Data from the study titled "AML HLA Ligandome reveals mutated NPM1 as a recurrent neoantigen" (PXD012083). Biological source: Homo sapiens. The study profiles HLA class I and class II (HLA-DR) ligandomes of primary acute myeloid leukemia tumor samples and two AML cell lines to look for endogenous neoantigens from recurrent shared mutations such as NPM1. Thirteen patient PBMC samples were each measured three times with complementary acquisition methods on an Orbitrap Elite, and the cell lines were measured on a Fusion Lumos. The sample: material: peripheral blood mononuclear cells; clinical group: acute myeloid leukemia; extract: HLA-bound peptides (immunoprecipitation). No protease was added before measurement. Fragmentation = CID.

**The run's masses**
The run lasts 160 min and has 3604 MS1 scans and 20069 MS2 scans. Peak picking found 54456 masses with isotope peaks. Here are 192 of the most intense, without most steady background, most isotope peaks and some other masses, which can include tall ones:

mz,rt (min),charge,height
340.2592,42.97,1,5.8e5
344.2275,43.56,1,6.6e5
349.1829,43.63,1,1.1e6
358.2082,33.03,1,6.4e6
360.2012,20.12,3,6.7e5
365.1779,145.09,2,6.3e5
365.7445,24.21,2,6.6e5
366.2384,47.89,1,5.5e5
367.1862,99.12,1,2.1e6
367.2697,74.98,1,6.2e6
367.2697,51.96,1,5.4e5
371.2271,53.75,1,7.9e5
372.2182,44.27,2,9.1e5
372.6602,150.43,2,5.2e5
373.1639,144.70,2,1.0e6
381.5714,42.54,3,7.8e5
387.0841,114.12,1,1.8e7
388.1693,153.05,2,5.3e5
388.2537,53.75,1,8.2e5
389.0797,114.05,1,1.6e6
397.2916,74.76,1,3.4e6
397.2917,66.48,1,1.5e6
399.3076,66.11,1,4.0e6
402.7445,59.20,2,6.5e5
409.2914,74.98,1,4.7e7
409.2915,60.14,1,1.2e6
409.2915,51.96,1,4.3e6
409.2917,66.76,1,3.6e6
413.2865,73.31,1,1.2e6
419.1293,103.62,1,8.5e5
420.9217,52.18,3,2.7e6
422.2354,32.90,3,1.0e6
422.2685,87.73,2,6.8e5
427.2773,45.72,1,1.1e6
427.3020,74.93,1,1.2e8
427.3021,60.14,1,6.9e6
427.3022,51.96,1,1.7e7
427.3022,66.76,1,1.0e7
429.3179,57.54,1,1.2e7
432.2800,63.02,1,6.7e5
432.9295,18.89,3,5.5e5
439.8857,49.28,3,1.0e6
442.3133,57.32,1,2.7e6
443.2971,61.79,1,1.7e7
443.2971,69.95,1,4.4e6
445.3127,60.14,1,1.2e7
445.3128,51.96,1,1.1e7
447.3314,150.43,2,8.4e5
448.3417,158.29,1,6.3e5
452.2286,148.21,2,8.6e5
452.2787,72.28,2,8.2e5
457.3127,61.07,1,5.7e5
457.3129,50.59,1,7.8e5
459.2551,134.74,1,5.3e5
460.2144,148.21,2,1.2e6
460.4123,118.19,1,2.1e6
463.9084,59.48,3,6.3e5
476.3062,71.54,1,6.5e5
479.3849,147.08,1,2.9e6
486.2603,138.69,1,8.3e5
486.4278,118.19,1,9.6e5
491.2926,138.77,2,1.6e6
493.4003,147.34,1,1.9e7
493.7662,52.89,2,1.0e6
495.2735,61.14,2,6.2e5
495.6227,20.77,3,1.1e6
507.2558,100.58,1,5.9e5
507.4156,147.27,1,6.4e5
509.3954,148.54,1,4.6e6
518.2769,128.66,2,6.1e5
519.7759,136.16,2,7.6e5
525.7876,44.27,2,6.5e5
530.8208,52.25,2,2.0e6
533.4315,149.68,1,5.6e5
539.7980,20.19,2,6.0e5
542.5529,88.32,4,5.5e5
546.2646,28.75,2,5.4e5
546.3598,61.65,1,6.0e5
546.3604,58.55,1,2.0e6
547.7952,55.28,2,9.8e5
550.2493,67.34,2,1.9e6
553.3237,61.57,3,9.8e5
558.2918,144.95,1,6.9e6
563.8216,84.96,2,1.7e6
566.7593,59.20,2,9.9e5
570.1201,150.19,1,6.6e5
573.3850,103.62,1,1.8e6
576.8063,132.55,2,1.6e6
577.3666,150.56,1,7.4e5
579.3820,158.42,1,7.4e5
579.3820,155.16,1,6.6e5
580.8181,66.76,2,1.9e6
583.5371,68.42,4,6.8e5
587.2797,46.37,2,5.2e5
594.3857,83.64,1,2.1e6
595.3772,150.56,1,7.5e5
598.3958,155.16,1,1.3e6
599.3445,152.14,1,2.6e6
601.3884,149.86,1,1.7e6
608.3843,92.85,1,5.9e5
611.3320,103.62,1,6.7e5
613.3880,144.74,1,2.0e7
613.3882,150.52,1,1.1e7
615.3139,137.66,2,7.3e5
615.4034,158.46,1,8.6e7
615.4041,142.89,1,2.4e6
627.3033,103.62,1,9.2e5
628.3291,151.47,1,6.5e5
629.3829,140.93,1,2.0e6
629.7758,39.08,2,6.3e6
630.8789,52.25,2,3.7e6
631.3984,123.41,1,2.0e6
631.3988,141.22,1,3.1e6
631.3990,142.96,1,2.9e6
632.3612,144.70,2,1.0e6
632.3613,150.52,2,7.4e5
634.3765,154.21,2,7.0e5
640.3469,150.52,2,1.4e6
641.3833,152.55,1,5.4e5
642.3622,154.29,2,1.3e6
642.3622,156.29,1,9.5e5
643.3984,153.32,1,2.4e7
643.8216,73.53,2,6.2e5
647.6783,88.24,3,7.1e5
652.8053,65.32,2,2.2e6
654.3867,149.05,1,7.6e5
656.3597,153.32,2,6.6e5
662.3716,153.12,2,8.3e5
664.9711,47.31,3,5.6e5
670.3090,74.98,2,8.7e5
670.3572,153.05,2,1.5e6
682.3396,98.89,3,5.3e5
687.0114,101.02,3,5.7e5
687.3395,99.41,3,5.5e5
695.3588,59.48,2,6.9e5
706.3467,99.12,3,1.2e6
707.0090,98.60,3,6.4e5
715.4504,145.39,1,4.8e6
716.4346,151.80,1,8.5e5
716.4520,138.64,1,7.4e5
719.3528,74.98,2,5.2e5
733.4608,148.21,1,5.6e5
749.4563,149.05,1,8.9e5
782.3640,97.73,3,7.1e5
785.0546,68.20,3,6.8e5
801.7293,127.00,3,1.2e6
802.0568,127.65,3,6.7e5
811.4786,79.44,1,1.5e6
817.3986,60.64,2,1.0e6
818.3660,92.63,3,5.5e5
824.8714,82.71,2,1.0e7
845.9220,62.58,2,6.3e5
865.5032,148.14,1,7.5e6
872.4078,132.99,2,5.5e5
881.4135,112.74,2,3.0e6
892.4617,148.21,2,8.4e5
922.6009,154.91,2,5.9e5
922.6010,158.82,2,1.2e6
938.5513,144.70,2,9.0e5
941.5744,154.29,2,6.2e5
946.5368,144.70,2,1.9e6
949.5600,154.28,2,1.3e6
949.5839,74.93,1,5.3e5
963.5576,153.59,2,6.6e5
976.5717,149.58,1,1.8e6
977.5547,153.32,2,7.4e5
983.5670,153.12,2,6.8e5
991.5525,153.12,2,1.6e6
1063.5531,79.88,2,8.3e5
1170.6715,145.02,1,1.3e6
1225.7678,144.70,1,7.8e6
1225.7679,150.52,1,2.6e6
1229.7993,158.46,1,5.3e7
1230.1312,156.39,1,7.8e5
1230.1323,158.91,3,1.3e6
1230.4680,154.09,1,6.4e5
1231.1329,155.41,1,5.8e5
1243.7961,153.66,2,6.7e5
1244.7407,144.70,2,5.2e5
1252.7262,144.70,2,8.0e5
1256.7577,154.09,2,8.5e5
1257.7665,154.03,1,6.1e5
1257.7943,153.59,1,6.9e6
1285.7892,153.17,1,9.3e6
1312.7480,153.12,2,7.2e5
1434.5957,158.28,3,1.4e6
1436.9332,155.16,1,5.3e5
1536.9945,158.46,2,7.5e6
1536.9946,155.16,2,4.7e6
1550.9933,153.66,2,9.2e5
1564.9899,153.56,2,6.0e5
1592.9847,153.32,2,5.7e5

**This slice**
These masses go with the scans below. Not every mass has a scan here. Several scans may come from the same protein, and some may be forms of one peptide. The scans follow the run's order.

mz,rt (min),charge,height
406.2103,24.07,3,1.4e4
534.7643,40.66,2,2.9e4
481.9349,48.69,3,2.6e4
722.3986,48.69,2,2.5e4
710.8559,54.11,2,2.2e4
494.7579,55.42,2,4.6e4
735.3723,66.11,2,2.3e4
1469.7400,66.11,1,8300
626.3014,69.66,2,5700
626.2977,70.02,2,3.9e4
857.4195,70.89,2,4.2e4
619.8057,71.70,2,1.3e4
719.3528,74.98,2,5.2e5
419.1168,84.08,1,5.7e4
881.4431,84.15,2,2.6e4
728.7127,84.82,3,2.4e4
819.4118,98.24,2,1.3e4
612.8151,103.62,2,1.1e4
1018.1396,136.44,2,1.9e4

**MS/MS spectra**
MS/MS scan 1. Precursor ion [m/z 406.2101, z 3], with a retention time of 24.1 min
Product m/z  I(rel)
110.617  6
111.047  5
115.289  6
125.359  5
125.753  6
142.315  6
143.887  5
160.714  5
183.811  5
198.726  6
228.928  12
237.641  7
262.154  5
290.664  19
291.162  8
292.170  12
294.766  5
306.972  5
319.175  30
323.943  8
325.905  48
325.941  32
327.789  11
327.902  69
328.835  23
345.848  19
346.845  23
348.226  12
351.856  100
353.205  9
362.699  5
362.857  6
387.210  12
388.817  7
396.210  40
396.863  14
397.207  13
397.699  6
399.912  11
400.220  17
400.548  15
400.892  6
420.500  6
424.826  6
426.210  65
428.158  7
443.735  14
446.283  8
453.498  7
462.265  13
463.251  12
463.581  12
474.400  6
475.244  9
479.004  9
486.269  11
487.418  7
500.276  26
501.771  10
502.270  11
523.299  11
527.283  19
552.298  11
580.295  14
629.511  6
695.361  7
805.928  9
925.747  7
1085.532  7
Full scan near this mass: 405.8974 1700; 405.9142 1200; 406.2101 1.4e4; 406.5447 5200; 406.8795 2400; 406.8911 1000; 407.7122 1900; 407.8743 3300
Possible peptides:
  (pyro)-QRSAPGGGGKRY (prob. 90%)
From: LIM and SH3 domain protein 1 (LASP1, Q14847)
Ions assigned:
  426.210 b4
  396.210 y8^2
  319.175 y6^2
  290.664 y5^2
  523.299 y4
  475.244 y10^2
  262.154 y4^2

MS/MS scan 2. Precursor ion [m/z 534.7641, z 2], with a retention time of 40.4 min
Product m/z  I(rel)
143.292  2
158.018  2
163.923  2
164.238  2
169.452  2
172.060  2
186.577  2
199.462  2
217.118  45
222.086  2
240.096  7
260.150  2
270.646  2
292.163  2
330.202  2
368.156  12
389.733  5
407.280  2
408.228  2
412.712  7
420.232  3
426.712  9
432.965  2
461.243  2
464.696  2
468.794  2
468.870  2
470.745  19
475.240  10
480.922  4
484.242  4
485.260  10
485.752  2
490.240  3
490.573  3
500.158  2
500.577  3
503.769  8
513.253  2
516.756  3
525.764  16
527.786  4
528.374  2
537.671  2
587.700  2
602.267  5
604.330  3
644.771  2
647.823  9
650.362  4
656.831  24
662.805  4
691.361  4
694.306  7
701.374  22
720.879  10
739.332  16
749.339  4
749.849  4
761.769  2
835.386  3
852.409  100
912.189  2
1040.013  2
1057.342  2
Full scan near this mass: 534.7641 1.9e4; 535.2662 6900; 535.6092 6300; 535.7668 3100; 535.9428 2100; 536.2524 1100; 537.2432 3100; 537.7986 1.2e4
Possible peptides:
  (pyro)-QQQPHHIPT (prob. 99%)
From: LIM and SH3 domain protein 1 (LASP1, Q14847)
Ions assigned:
  852.409 b7
  217.118 y2
  701.374 y6
  739.332 b6
  525.764 precursor-H2O^2
  368.156 b3
  475.240 b8^2
  485.260 internal-PHHI
  426.712 b7^2
  240.096 b2
  602.267 b5
  604.330 y5
  835.386 b7-NH3
  222.086 b2-H2O
  330.202 y3

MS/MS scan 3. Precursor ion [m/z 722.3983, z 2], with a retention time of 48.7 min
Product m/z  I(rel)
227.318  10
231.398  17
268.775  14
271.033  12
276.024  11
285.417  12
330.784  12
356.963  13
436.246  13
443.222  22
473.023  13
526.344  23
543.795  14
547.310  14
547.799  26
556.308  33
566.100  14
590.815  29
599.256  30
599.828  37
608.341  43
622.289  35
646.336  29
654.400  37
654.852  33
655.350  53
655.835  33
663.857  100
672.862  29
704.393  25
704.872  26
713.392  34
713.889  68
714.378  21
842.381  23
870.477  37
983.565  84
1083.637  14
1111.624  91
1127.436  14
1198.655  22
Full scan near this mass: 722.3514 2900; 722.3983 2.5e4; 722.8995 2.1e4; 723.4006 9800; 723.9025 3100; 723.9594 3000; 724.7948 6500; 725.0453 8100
Possible peptides:
  RLKQQSELQSQV (prob. 99%)
From: LIM and SH3 domain protein 1 (LASP1, Q14847)
Ions assigned:
  663.857 b11^2
  1111.624 b9
  983.565 b8
  713.889 precursor-NH3^2
  655.350 b11-NH3^2
  870.477 b7
  654.400 b5
  599.828 b10^2
  713.392 precursor-H2O^2
  654.852 b11-H2O^2
  556.308 b9^2
  590.815 b10-H2O^2
  547.799 b9-NH3^2
  526.344 b4
  443.222 y4-H2O
  1198.655 b10
  547.310 b9-H2O^2

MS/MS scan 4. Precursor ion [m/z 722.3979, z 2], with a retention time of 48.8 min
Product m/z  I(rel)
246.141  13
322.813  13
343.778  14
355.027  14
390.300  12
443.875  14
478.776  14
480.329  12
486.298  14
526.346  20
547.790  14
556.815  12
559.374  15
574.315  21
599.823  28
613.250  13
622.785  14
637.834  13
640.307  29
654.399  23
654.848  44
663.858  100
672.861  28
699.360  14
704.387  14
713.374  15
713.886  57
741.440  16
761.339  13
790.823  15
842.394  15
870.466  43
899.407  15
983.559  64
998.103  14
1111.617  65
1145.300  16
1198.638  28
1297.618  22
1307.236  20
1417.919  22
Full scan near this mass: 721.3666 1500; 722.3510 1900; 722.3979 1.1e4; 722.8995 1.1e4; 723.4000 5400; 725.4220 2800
The same precursor as scan 3 and at about the same time. The peaks in common include scan 3's b4, b5, b7, b8, b9, b10, b10^2 and b11^2.
Possible peptides:
  RLKQQSELQSQV (prob. 99%)
From: LIM and SH3 domain protein 1 (LASP1, Q14847)
Ions assigned:
  663.858 b11^2
  1111.617 b9
  983.559 b8
  713.886 precursor-NH3^2
  654.848 b11-H2O^2
  870.466 b7
  1198.638 b10
  599.823 b10^2
  654.399 b5
  574.315 y5
  526.346 b4
  741.440 b6
  713.374 precursor-H2O^2
  547.790 b9-NH3^2
  246.141 y2

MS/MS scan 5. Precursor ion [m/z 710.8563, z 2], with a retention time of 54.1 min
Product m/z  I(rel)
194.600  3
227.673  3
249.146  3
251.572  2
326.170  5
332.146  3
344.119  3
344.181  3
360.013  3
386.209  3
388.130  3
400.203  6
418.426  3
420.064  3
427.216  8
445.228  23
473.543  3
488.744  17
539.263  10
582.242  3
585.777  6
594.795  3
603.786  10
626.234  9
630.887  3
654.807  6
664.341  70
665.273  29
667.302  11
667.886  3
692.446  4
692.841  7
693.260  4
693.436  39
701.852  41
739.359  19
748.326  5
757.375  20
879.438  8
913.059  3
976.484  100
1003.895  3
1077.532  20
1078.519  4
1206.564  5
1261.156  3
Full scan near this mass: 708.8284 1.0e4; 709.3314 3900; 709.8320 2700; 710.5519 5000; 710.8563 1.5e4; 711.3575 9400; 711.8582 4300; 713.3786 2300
Possible peptides:
  ITETPSQPNSHPI (prob. 90%)
From: Fibronectin (FN1, P02751)
Ions assigned:
  976.484 y9
  664.341 y6
  701.852 precursor-H2O^2
  445.228 b4
  1077.532 y10
  757.375 b7
  739.359 b7-H2O
  488.744 y9^2
  539.263 y10^2
  603.786 y11^2
  427.216 b4-H2O
  879.438 y8
  326.170 b3-H2O
  1206.564 y11
  344.181 b3
  332.146 internal-TET

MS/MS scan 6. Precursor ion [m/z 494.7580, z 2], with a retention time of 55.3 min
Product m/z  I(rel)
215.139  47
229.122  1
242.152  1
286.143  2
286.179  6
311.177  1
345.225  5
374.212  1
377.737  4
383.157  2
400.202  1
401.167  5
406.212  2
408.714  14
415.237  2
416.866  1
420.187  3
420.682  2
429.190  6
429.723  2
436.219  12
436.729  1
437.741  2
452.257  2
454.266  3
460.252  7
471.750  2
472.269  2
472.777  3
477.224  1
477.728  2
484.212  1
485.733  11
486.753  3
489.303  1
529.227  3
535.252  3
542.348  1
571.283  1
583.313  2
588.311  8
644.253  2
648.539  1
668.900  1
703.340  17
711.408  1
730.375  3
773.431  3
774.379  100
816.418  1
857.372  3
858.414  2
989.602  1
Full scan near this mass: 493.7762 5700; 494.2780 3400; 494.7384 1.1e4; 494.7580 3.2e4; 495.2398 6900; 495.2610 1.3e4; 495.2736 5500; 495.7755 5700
Possible peptides:
  GGYKEPAAPV (prob. 99%)
From: LIM and SH3 domain protein 1 (LASP1, Q14847)
Ions assigned:
  774.379 b8
  215.139 y2
  703.340 b7
  436.219 b9^2
  286.179 y3
  454.266 y5
  535.252 b5
  406.212 b4
  583.313 y6
  437.741 y8^2
  711.408 y7

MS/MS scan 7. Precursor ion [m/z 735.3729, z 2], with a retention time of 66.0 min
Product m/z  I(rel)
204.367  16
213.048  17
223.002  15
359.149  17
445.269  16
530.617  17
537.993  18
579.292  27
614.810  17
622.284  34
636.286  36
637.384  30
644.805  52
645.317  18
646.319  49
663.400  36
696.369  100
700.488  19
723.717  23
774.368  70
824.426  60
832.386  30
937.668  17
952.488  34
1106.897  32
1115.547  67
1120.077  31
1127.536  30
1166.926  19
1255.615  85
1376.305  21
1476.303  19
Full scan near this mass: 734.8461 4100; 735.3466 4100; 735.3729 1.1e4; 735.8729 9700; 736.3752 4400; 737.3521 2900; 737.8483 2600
Possible peptides:
  SAPVYQQPQQQPV (prob. 99%)
From: LIM and SH3 domain protein 1 (LASP1, Q14847)
Ions assigned:
  696.369 y6
  1255.615 b11
  774.368 b7
  1115.547 y9
  824.426 y7
  646.319 b6
  952.488 y8
  1127.536 b10
  579.292 internal-PQQQP

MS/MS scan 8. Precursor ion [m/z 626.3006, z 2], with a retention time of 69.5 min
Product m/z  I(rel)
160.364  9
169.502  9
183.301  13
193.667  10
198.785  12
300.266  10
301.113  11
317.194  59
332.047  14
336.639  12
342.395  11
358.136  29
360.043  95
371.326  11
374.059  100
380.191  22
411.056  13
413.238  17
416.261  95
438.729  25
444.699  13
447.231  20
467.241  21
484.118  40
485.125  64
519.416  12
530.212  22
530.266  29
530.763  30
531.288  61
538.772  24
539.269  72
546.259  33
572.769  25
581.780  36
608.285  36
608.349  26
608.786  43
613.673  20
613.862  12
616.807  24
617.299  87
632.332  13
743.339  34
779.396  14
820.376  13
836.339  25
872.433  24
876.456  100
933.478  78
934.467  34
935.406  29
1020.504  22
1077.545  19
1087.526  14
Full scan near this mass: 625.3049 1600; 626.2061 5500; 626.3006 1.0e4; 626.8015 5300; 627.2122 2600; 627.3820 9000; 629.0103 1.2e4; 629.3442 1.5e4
Possible peptides:
  SSGSGPFTDVRAA (prob. 99%)
From: Fibronectin (FN1, P02751)
Ions assigned:
  876.456 y8
  416.261 y4
  617.299 precursor-H2O^2
  933.478 y9
  539.269 y11^2
  531.288 y5
  317.194 y3
  581.780 b12^2
  546.259 b11^2
  530.763 y11-NH3^2
  358.136 b5-H2O
  530.266 y11-H2O^2
  935.406 b10
  836.339 b9
  438.729 y8^2
  572.769 b12-H2O^2
  1020.504 y10
  467.241 y9^2
  1077.545 y11
  779.396 y7
  632.332 y6
  301.113 b4-H2O

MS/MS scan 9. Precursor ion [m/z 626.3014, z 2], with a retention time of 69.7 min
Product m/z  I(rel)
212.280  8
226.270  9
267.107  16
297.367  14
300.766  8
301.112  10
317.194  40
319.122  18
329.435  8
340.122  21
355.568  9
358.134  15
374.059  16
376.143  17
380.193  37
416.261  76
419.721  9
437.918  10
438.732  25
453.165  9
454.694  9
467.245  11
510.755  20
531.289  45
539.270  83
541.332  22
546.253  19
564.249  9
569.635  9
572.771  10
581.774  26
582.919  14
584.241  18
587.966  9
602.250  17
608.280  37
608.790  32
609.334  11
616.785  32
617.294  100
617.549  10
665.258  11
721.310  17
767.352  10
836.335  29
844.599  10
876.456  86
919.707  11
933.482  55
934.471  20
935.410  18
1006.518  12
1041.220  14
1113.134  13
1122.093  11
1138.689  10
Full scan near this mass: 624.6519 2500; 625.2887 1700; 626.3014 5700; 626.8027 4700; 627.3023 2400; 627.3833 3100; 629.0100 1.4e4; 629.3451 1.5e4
The same precursor as scan 8 and at about the same time. Recurring here: scan 8's y3, y4, y5, y8, y8^2, y9, y9^2 and y11^2.
Possible peptides:
  SSGSGPFTDVRAA (prob. 99%)
From: Fibronectin (FN1, P02751)
Ions assigned:
  617.294 precursor-H2O^2
  876.456 y8
  539.270 y11^2
  416.261 y4
  933.482 y9
  531.289 y5
  317.194 y3
  836.335 b9
  581.774 b12^2
  438.732 y8^2
  510.755 y10^2
  546.253 b11^2
  935.410 b10
  319.122 b4
  602.250 b7-H2O
  376.143 b5
  721.310 b8
  358.134 b5-H2O
  467.245 y9^2
  572.771 b12-H2O^2
  301.112 b4-H2O

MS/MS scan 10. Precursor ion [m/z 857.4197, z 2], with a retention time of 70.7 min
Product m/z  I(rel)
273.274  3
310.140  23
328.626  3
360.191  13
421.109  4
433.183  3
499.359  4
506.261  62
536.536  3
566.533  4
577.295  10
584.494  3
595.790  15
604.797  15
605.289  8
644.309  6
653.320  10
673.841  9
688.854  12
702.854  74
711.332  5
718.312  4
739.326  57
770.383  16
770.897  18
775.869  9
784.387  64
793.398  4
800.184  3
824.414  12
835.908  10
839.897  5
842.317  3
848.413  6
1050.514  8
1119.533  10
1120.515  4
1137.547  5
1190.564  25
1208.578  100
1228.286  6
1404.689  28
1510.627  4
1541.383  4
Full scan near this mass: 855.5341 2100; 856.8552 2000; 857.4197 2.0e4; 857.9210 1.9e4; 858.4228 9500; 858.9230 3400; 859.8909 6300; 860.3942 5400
Possible peptides:
  (pyro)-QQQPHHIPTSAPVYQ (prob. 99%)
From: LIM and SH3 domain protein 1 (LASP1, Q14847)
Ions assigned:
  1208.578 b11
  702.854 b13^2
  784.387 b14^2
  506.261 y4
  739.326 b6
  1404.689 b13
  1190.564 b11-H2O
  310.140 y2
  595.790 b11-H2O^2
  604.797 b11^2
  360.191 internal-PVY
  653.320 b12^2
  577.295 y5
  1119.533 b10-H2O
  775.869 b14-NH3^2
  673.841 y12^2
  1050.514 b9
  644.309 b12-H2O^2
  848.413 precursor-H2O^2
  1137.547 b10
  711.332 a6
  1120.515 b10-NH3
  793.398 y14-NH3^2

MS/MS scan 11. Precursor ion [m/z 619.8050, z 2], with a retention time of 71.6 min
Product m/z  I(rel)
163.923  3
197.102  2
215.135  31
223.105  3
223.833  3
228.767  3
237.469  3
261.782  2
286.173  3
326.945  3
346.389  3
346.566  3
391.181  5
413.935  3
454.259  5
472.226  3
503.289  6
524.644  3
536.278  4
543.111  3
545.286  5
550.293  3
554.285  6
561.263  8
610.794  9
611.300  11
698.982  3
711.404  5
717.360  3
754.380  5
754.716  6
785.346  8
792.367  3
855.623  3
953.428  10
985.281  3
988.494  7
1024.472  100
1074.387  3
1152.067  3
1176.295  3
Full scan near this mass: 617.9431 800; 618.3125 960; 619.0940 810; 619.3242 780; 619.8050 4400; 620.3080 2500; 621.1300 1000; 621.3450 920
Compared with scan 6, the neutral mass is about 250.09 Da heavier. Shared peaks include scan 6's y2, y3, y5 and y7. Shifted by that mass, divided by the ion's charge: that scan's b5 to 785.346 (b7 here), b7 to 953.428 (b9 here), b8 to 1024.472 (b10 here), b9^2 to 561.263 (b11^2 here).
Possible peptides:
  SYGGYKEPAAPV (prob. 99%)
From: LIM and SH3 domain protein 1 (LASP1, Q14847)
Ions assigned:
  1024.472 b10
  215.135 y2
  611.300 precursor-NH3^2
  953.428 b9
  610.794 precursor-H2O^2
  785.346 b7
  561.263 b11^2
  988.494 y10
  454.259 y5
  711.404 y7
  286.173 y3
  223.105 a2

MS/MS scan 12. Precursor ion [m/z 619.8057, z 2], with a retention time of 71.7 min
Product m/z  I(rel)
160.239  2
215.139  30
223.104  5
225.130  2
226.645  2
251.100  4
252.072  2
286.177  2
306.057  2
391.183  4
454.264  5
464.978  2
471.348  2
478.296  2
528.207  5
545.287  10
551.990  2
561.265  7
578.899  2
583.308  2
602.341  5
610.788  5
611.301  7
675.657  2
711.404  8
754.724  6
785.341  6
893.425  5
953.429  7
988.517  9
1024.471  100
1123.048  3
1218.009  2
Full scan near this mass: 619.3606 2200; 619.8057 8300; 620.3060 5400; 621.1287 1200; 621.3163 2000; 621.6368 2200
The same precursor as scan 11 and at about the same time. Shared peaks include scan 11's b9, b10, b11^2, y2, y3, y5, y7 and y10.
Possible peptides:
  SYGGYKEPAAPV (prob. 99%)
From: LIM and SH3 domain protein 1 (LASP1, Q14847)
Ions assigned:
  1024.471 b10
  215.139 y2
  988.517 y10
  711.404 y7
  611.301 precursor-NH3^2
  953.429 b9
  561.265 b11^2
  785.341 b7
  528.207 b5
  454.264 y5
  223.104 a2
  251.100 b2
  286.177 y3
  583.308 y6

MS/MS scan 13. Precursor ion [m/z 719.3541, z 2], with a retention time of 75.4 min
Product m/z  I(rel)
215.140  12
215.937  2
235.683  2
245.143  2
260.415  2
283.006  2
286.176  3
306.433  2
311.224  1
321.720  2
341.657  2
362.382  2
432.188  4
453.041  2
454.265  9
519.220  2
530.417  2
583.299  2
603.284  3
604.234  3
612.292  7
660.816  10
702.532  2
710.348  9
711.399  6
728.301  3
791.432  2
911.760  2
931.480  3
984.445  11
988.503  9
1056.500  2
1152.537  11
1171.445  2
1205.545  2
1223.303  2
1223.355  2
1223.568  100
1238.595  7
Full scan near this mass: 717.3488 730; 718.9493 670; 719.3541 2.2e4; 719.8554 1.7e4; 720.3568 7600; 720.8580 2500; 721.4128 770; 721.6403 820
Against scan 12, the neutral mass is about 199.10 Da heavier. Recurring here: that scan's y2, y3, y5, y6, y7 and y10. Shifted by that mass, divided by the ion's charge: scan 12's b7 to 984.445 (b9 here), b9 to 1152.537 (b11 here), b10 to 1223.568 (b12 here), b11^2 to 660.816 (b13^2 here).
Possible peptides:
  AQSYGGYKEPAAPV (prob. 99%)
From: LIM and SH3 domain protein 1 (LASP1, Q14847)
Ions assigned:
  1223.568 b12
  215.140 y2
  984.445 b9
  1152.537 b11
  660.816 b13^2
  710.348 precursor-H2O^2
  454.265 y5
  988.503 y10
  612.292 b12^2
  1238.595 y12
  711.399 y7
  432.188 b4-H2O
  931.480 y9
  603.284 b12-H2O^2
  286.176 y3
  583.299 y6
  1205.545 b12-H2O

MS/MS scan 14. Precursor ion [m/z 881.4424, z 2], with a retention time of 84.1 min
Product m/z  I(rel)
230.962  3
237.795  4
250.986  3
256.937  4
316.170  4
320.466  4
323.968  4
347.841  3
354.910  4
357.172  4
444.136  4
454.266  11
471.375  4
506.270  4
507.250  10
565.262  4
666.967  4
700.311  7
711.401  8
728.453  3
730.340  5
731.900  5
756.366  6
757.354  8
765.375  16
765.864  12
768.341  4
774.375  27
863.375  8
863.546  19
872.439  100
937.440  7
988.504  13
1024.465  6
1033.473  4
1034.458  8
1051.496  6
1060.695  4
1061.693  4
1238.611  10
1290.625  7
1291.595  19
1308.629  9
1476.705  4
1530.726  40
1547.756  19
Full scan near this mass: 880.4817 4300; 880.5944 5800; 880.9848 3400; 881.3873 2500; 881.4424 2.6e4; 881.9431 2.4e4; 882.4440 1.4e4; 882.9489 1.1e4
Compared with scan 13, this peptide measures about 324.18 Da heavier. Recurring here: scan 13's y5, y7, y10 and y12. Moved by the same mass: scan 13's b9 to 1308.629 (b12 here), b11 to 1476.705 (b14 here), b12 to 1547.756 (b15 here).
Possible peptides:
  QPVAQSYGGYKEPAAPV (prob. 90%)
From: LIM and SH3 domain protein 1 (LASP1, Q14847)
Ions assigned:
  872.439 precursor-H2O^2
  1530.726 b15-NH3
  774.375 b7
  1291.595 b12-NH3
  1547.756 b15
  765.375 b15-H2O^2
  988.504 y10
  765.864 b15-NH3^2
  454.266 y5
  507.250 b5-NH3
  1238.611 y12
  1308.629 b12
  757.354 b7-NH3
  711.401 y7
  1034.458 b10-NH3
  1290.625 b12-H2O
  756.366 b7-H2O
  1051.496 b10
  730.340 b14-NH3^2
  1476.705 b14
  1033.473 b10-H2O
  506.270 b5-H2O

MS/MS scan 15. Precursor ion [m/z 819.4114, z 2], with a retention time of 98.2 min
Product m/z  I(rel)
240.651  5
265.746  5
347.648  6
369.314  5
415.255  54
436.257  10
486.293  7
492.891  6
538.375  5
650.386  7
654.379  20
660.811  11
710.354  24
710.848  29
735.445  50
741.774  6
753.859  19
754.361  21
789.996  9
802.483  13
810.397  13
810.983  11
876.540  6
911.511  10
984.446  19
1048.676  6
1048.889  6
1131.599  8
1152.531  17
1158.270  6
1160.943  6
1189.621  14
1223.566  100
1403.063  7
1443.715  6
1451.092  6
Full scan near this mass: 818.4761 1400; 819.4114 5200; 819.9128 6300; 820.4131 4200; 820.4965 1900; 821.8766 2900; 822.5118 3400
Compared with scan 13, this peptide measures about 200.11 Da heavier. Recurring here: that scan's b9, b11, b12 and b13^2. Shifted by that mass: that scan's y2 to 415.255 (y4 here), y3 to 486.293 (y5 here), y5 to 654.379 (y7 here), y7 to 911.511 (y9 here), y9 to 1131.599 (y11 here).
Possible peptides:
  AQSYGGYKEPAAPVSI (prob. 99%)
From: LIM and SH3 domain protein 1 (LASP1, Q14847)
Ions assigned:
  1223.566 b12
  415.255 y4
  710.848 y14-H2O^2
  710.354 b14^2
  754.361 b15^2 13C
  654.379 y7
  753.859 b15^2
  984.446 b9
  1152.531 b11
  810.397 precursor-H2O^2
  660.811 b13^2
  911.511 y9
  436.257 internal-PAAPV
  1131.599 y11
  486.293 y5

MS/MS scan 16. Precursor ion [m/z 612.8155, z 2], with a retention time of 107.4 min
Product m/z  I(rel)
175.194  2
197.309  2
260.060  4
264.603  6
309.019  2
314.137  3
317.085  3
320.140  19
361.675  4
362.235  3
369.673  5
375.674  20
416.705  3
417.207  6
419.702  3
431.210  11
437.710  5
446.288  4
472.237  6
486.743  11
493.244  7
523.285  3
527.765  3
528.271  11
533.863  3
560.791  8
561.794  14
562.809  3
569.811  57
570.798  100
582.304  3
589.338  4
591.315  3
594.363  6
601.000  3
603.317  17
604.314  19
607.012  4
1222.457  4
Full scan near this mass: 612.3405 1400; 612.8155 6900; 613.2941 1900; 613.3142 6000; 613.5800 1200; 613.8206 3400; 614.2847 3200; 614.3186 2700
Possible peptides: no peptide assigned

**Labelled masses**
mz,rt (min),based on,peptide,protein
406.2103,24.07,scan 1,(pyro)-QRSAPGGGGKRY,LASP1
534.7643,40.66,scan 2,(pyro)-QQQPHHIPT,LASP1
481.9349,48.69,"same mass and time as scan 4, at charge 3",RLKQQSELQSQV,LASP1
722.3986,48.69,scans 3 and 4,RLKQQSELQSQV,LASP1
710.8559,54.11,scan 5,ITETPSQPNSHPI,FN1
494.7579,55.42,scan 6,GGYKEPAAPV,LASP1
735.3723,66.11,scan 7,SAPVYQQPQQQPV,LASP1
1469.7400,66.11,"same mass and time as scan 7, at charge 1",SAPVYQQPQQQPV,LASP1
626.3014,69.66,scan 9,SSGSGPFTDVRAA,FN1
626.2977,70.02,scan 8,SSGSGPFTDVRAA,FN1
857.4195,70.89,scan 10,(pyro)-QQQPHHIPTSAPVYQ,LASP1
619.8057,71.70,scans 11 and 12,SYGGYKEPAAPV,LASP1
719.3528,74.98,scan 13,AQSYGGYKEPAAPV,LASP1
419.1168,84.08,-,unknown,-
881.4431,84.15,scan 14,QPVAQSYGGYKEPAAPV,LASP1
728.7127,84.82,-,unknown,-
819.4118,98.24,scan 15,AQSYGGYKEPAAPVSI,LASP1
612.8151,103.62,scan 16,unknown,-
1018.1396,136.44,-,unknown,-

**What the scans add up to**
- Scans 1, 2, 3, 4, 6, 7, 10, 11, 12, 13, 14 and 15: 10 peptides of LIM and SH3 domain protein 1 (LASP1, Q14847). These scans cover residues 73-84 and 158-207 of its 261 residues.
- Scans 5, 8 and 9: 2 peptides of Fibronectin (FN1, P02751). These scans cover residues 280-292 and 616-628 of its 2477 residues.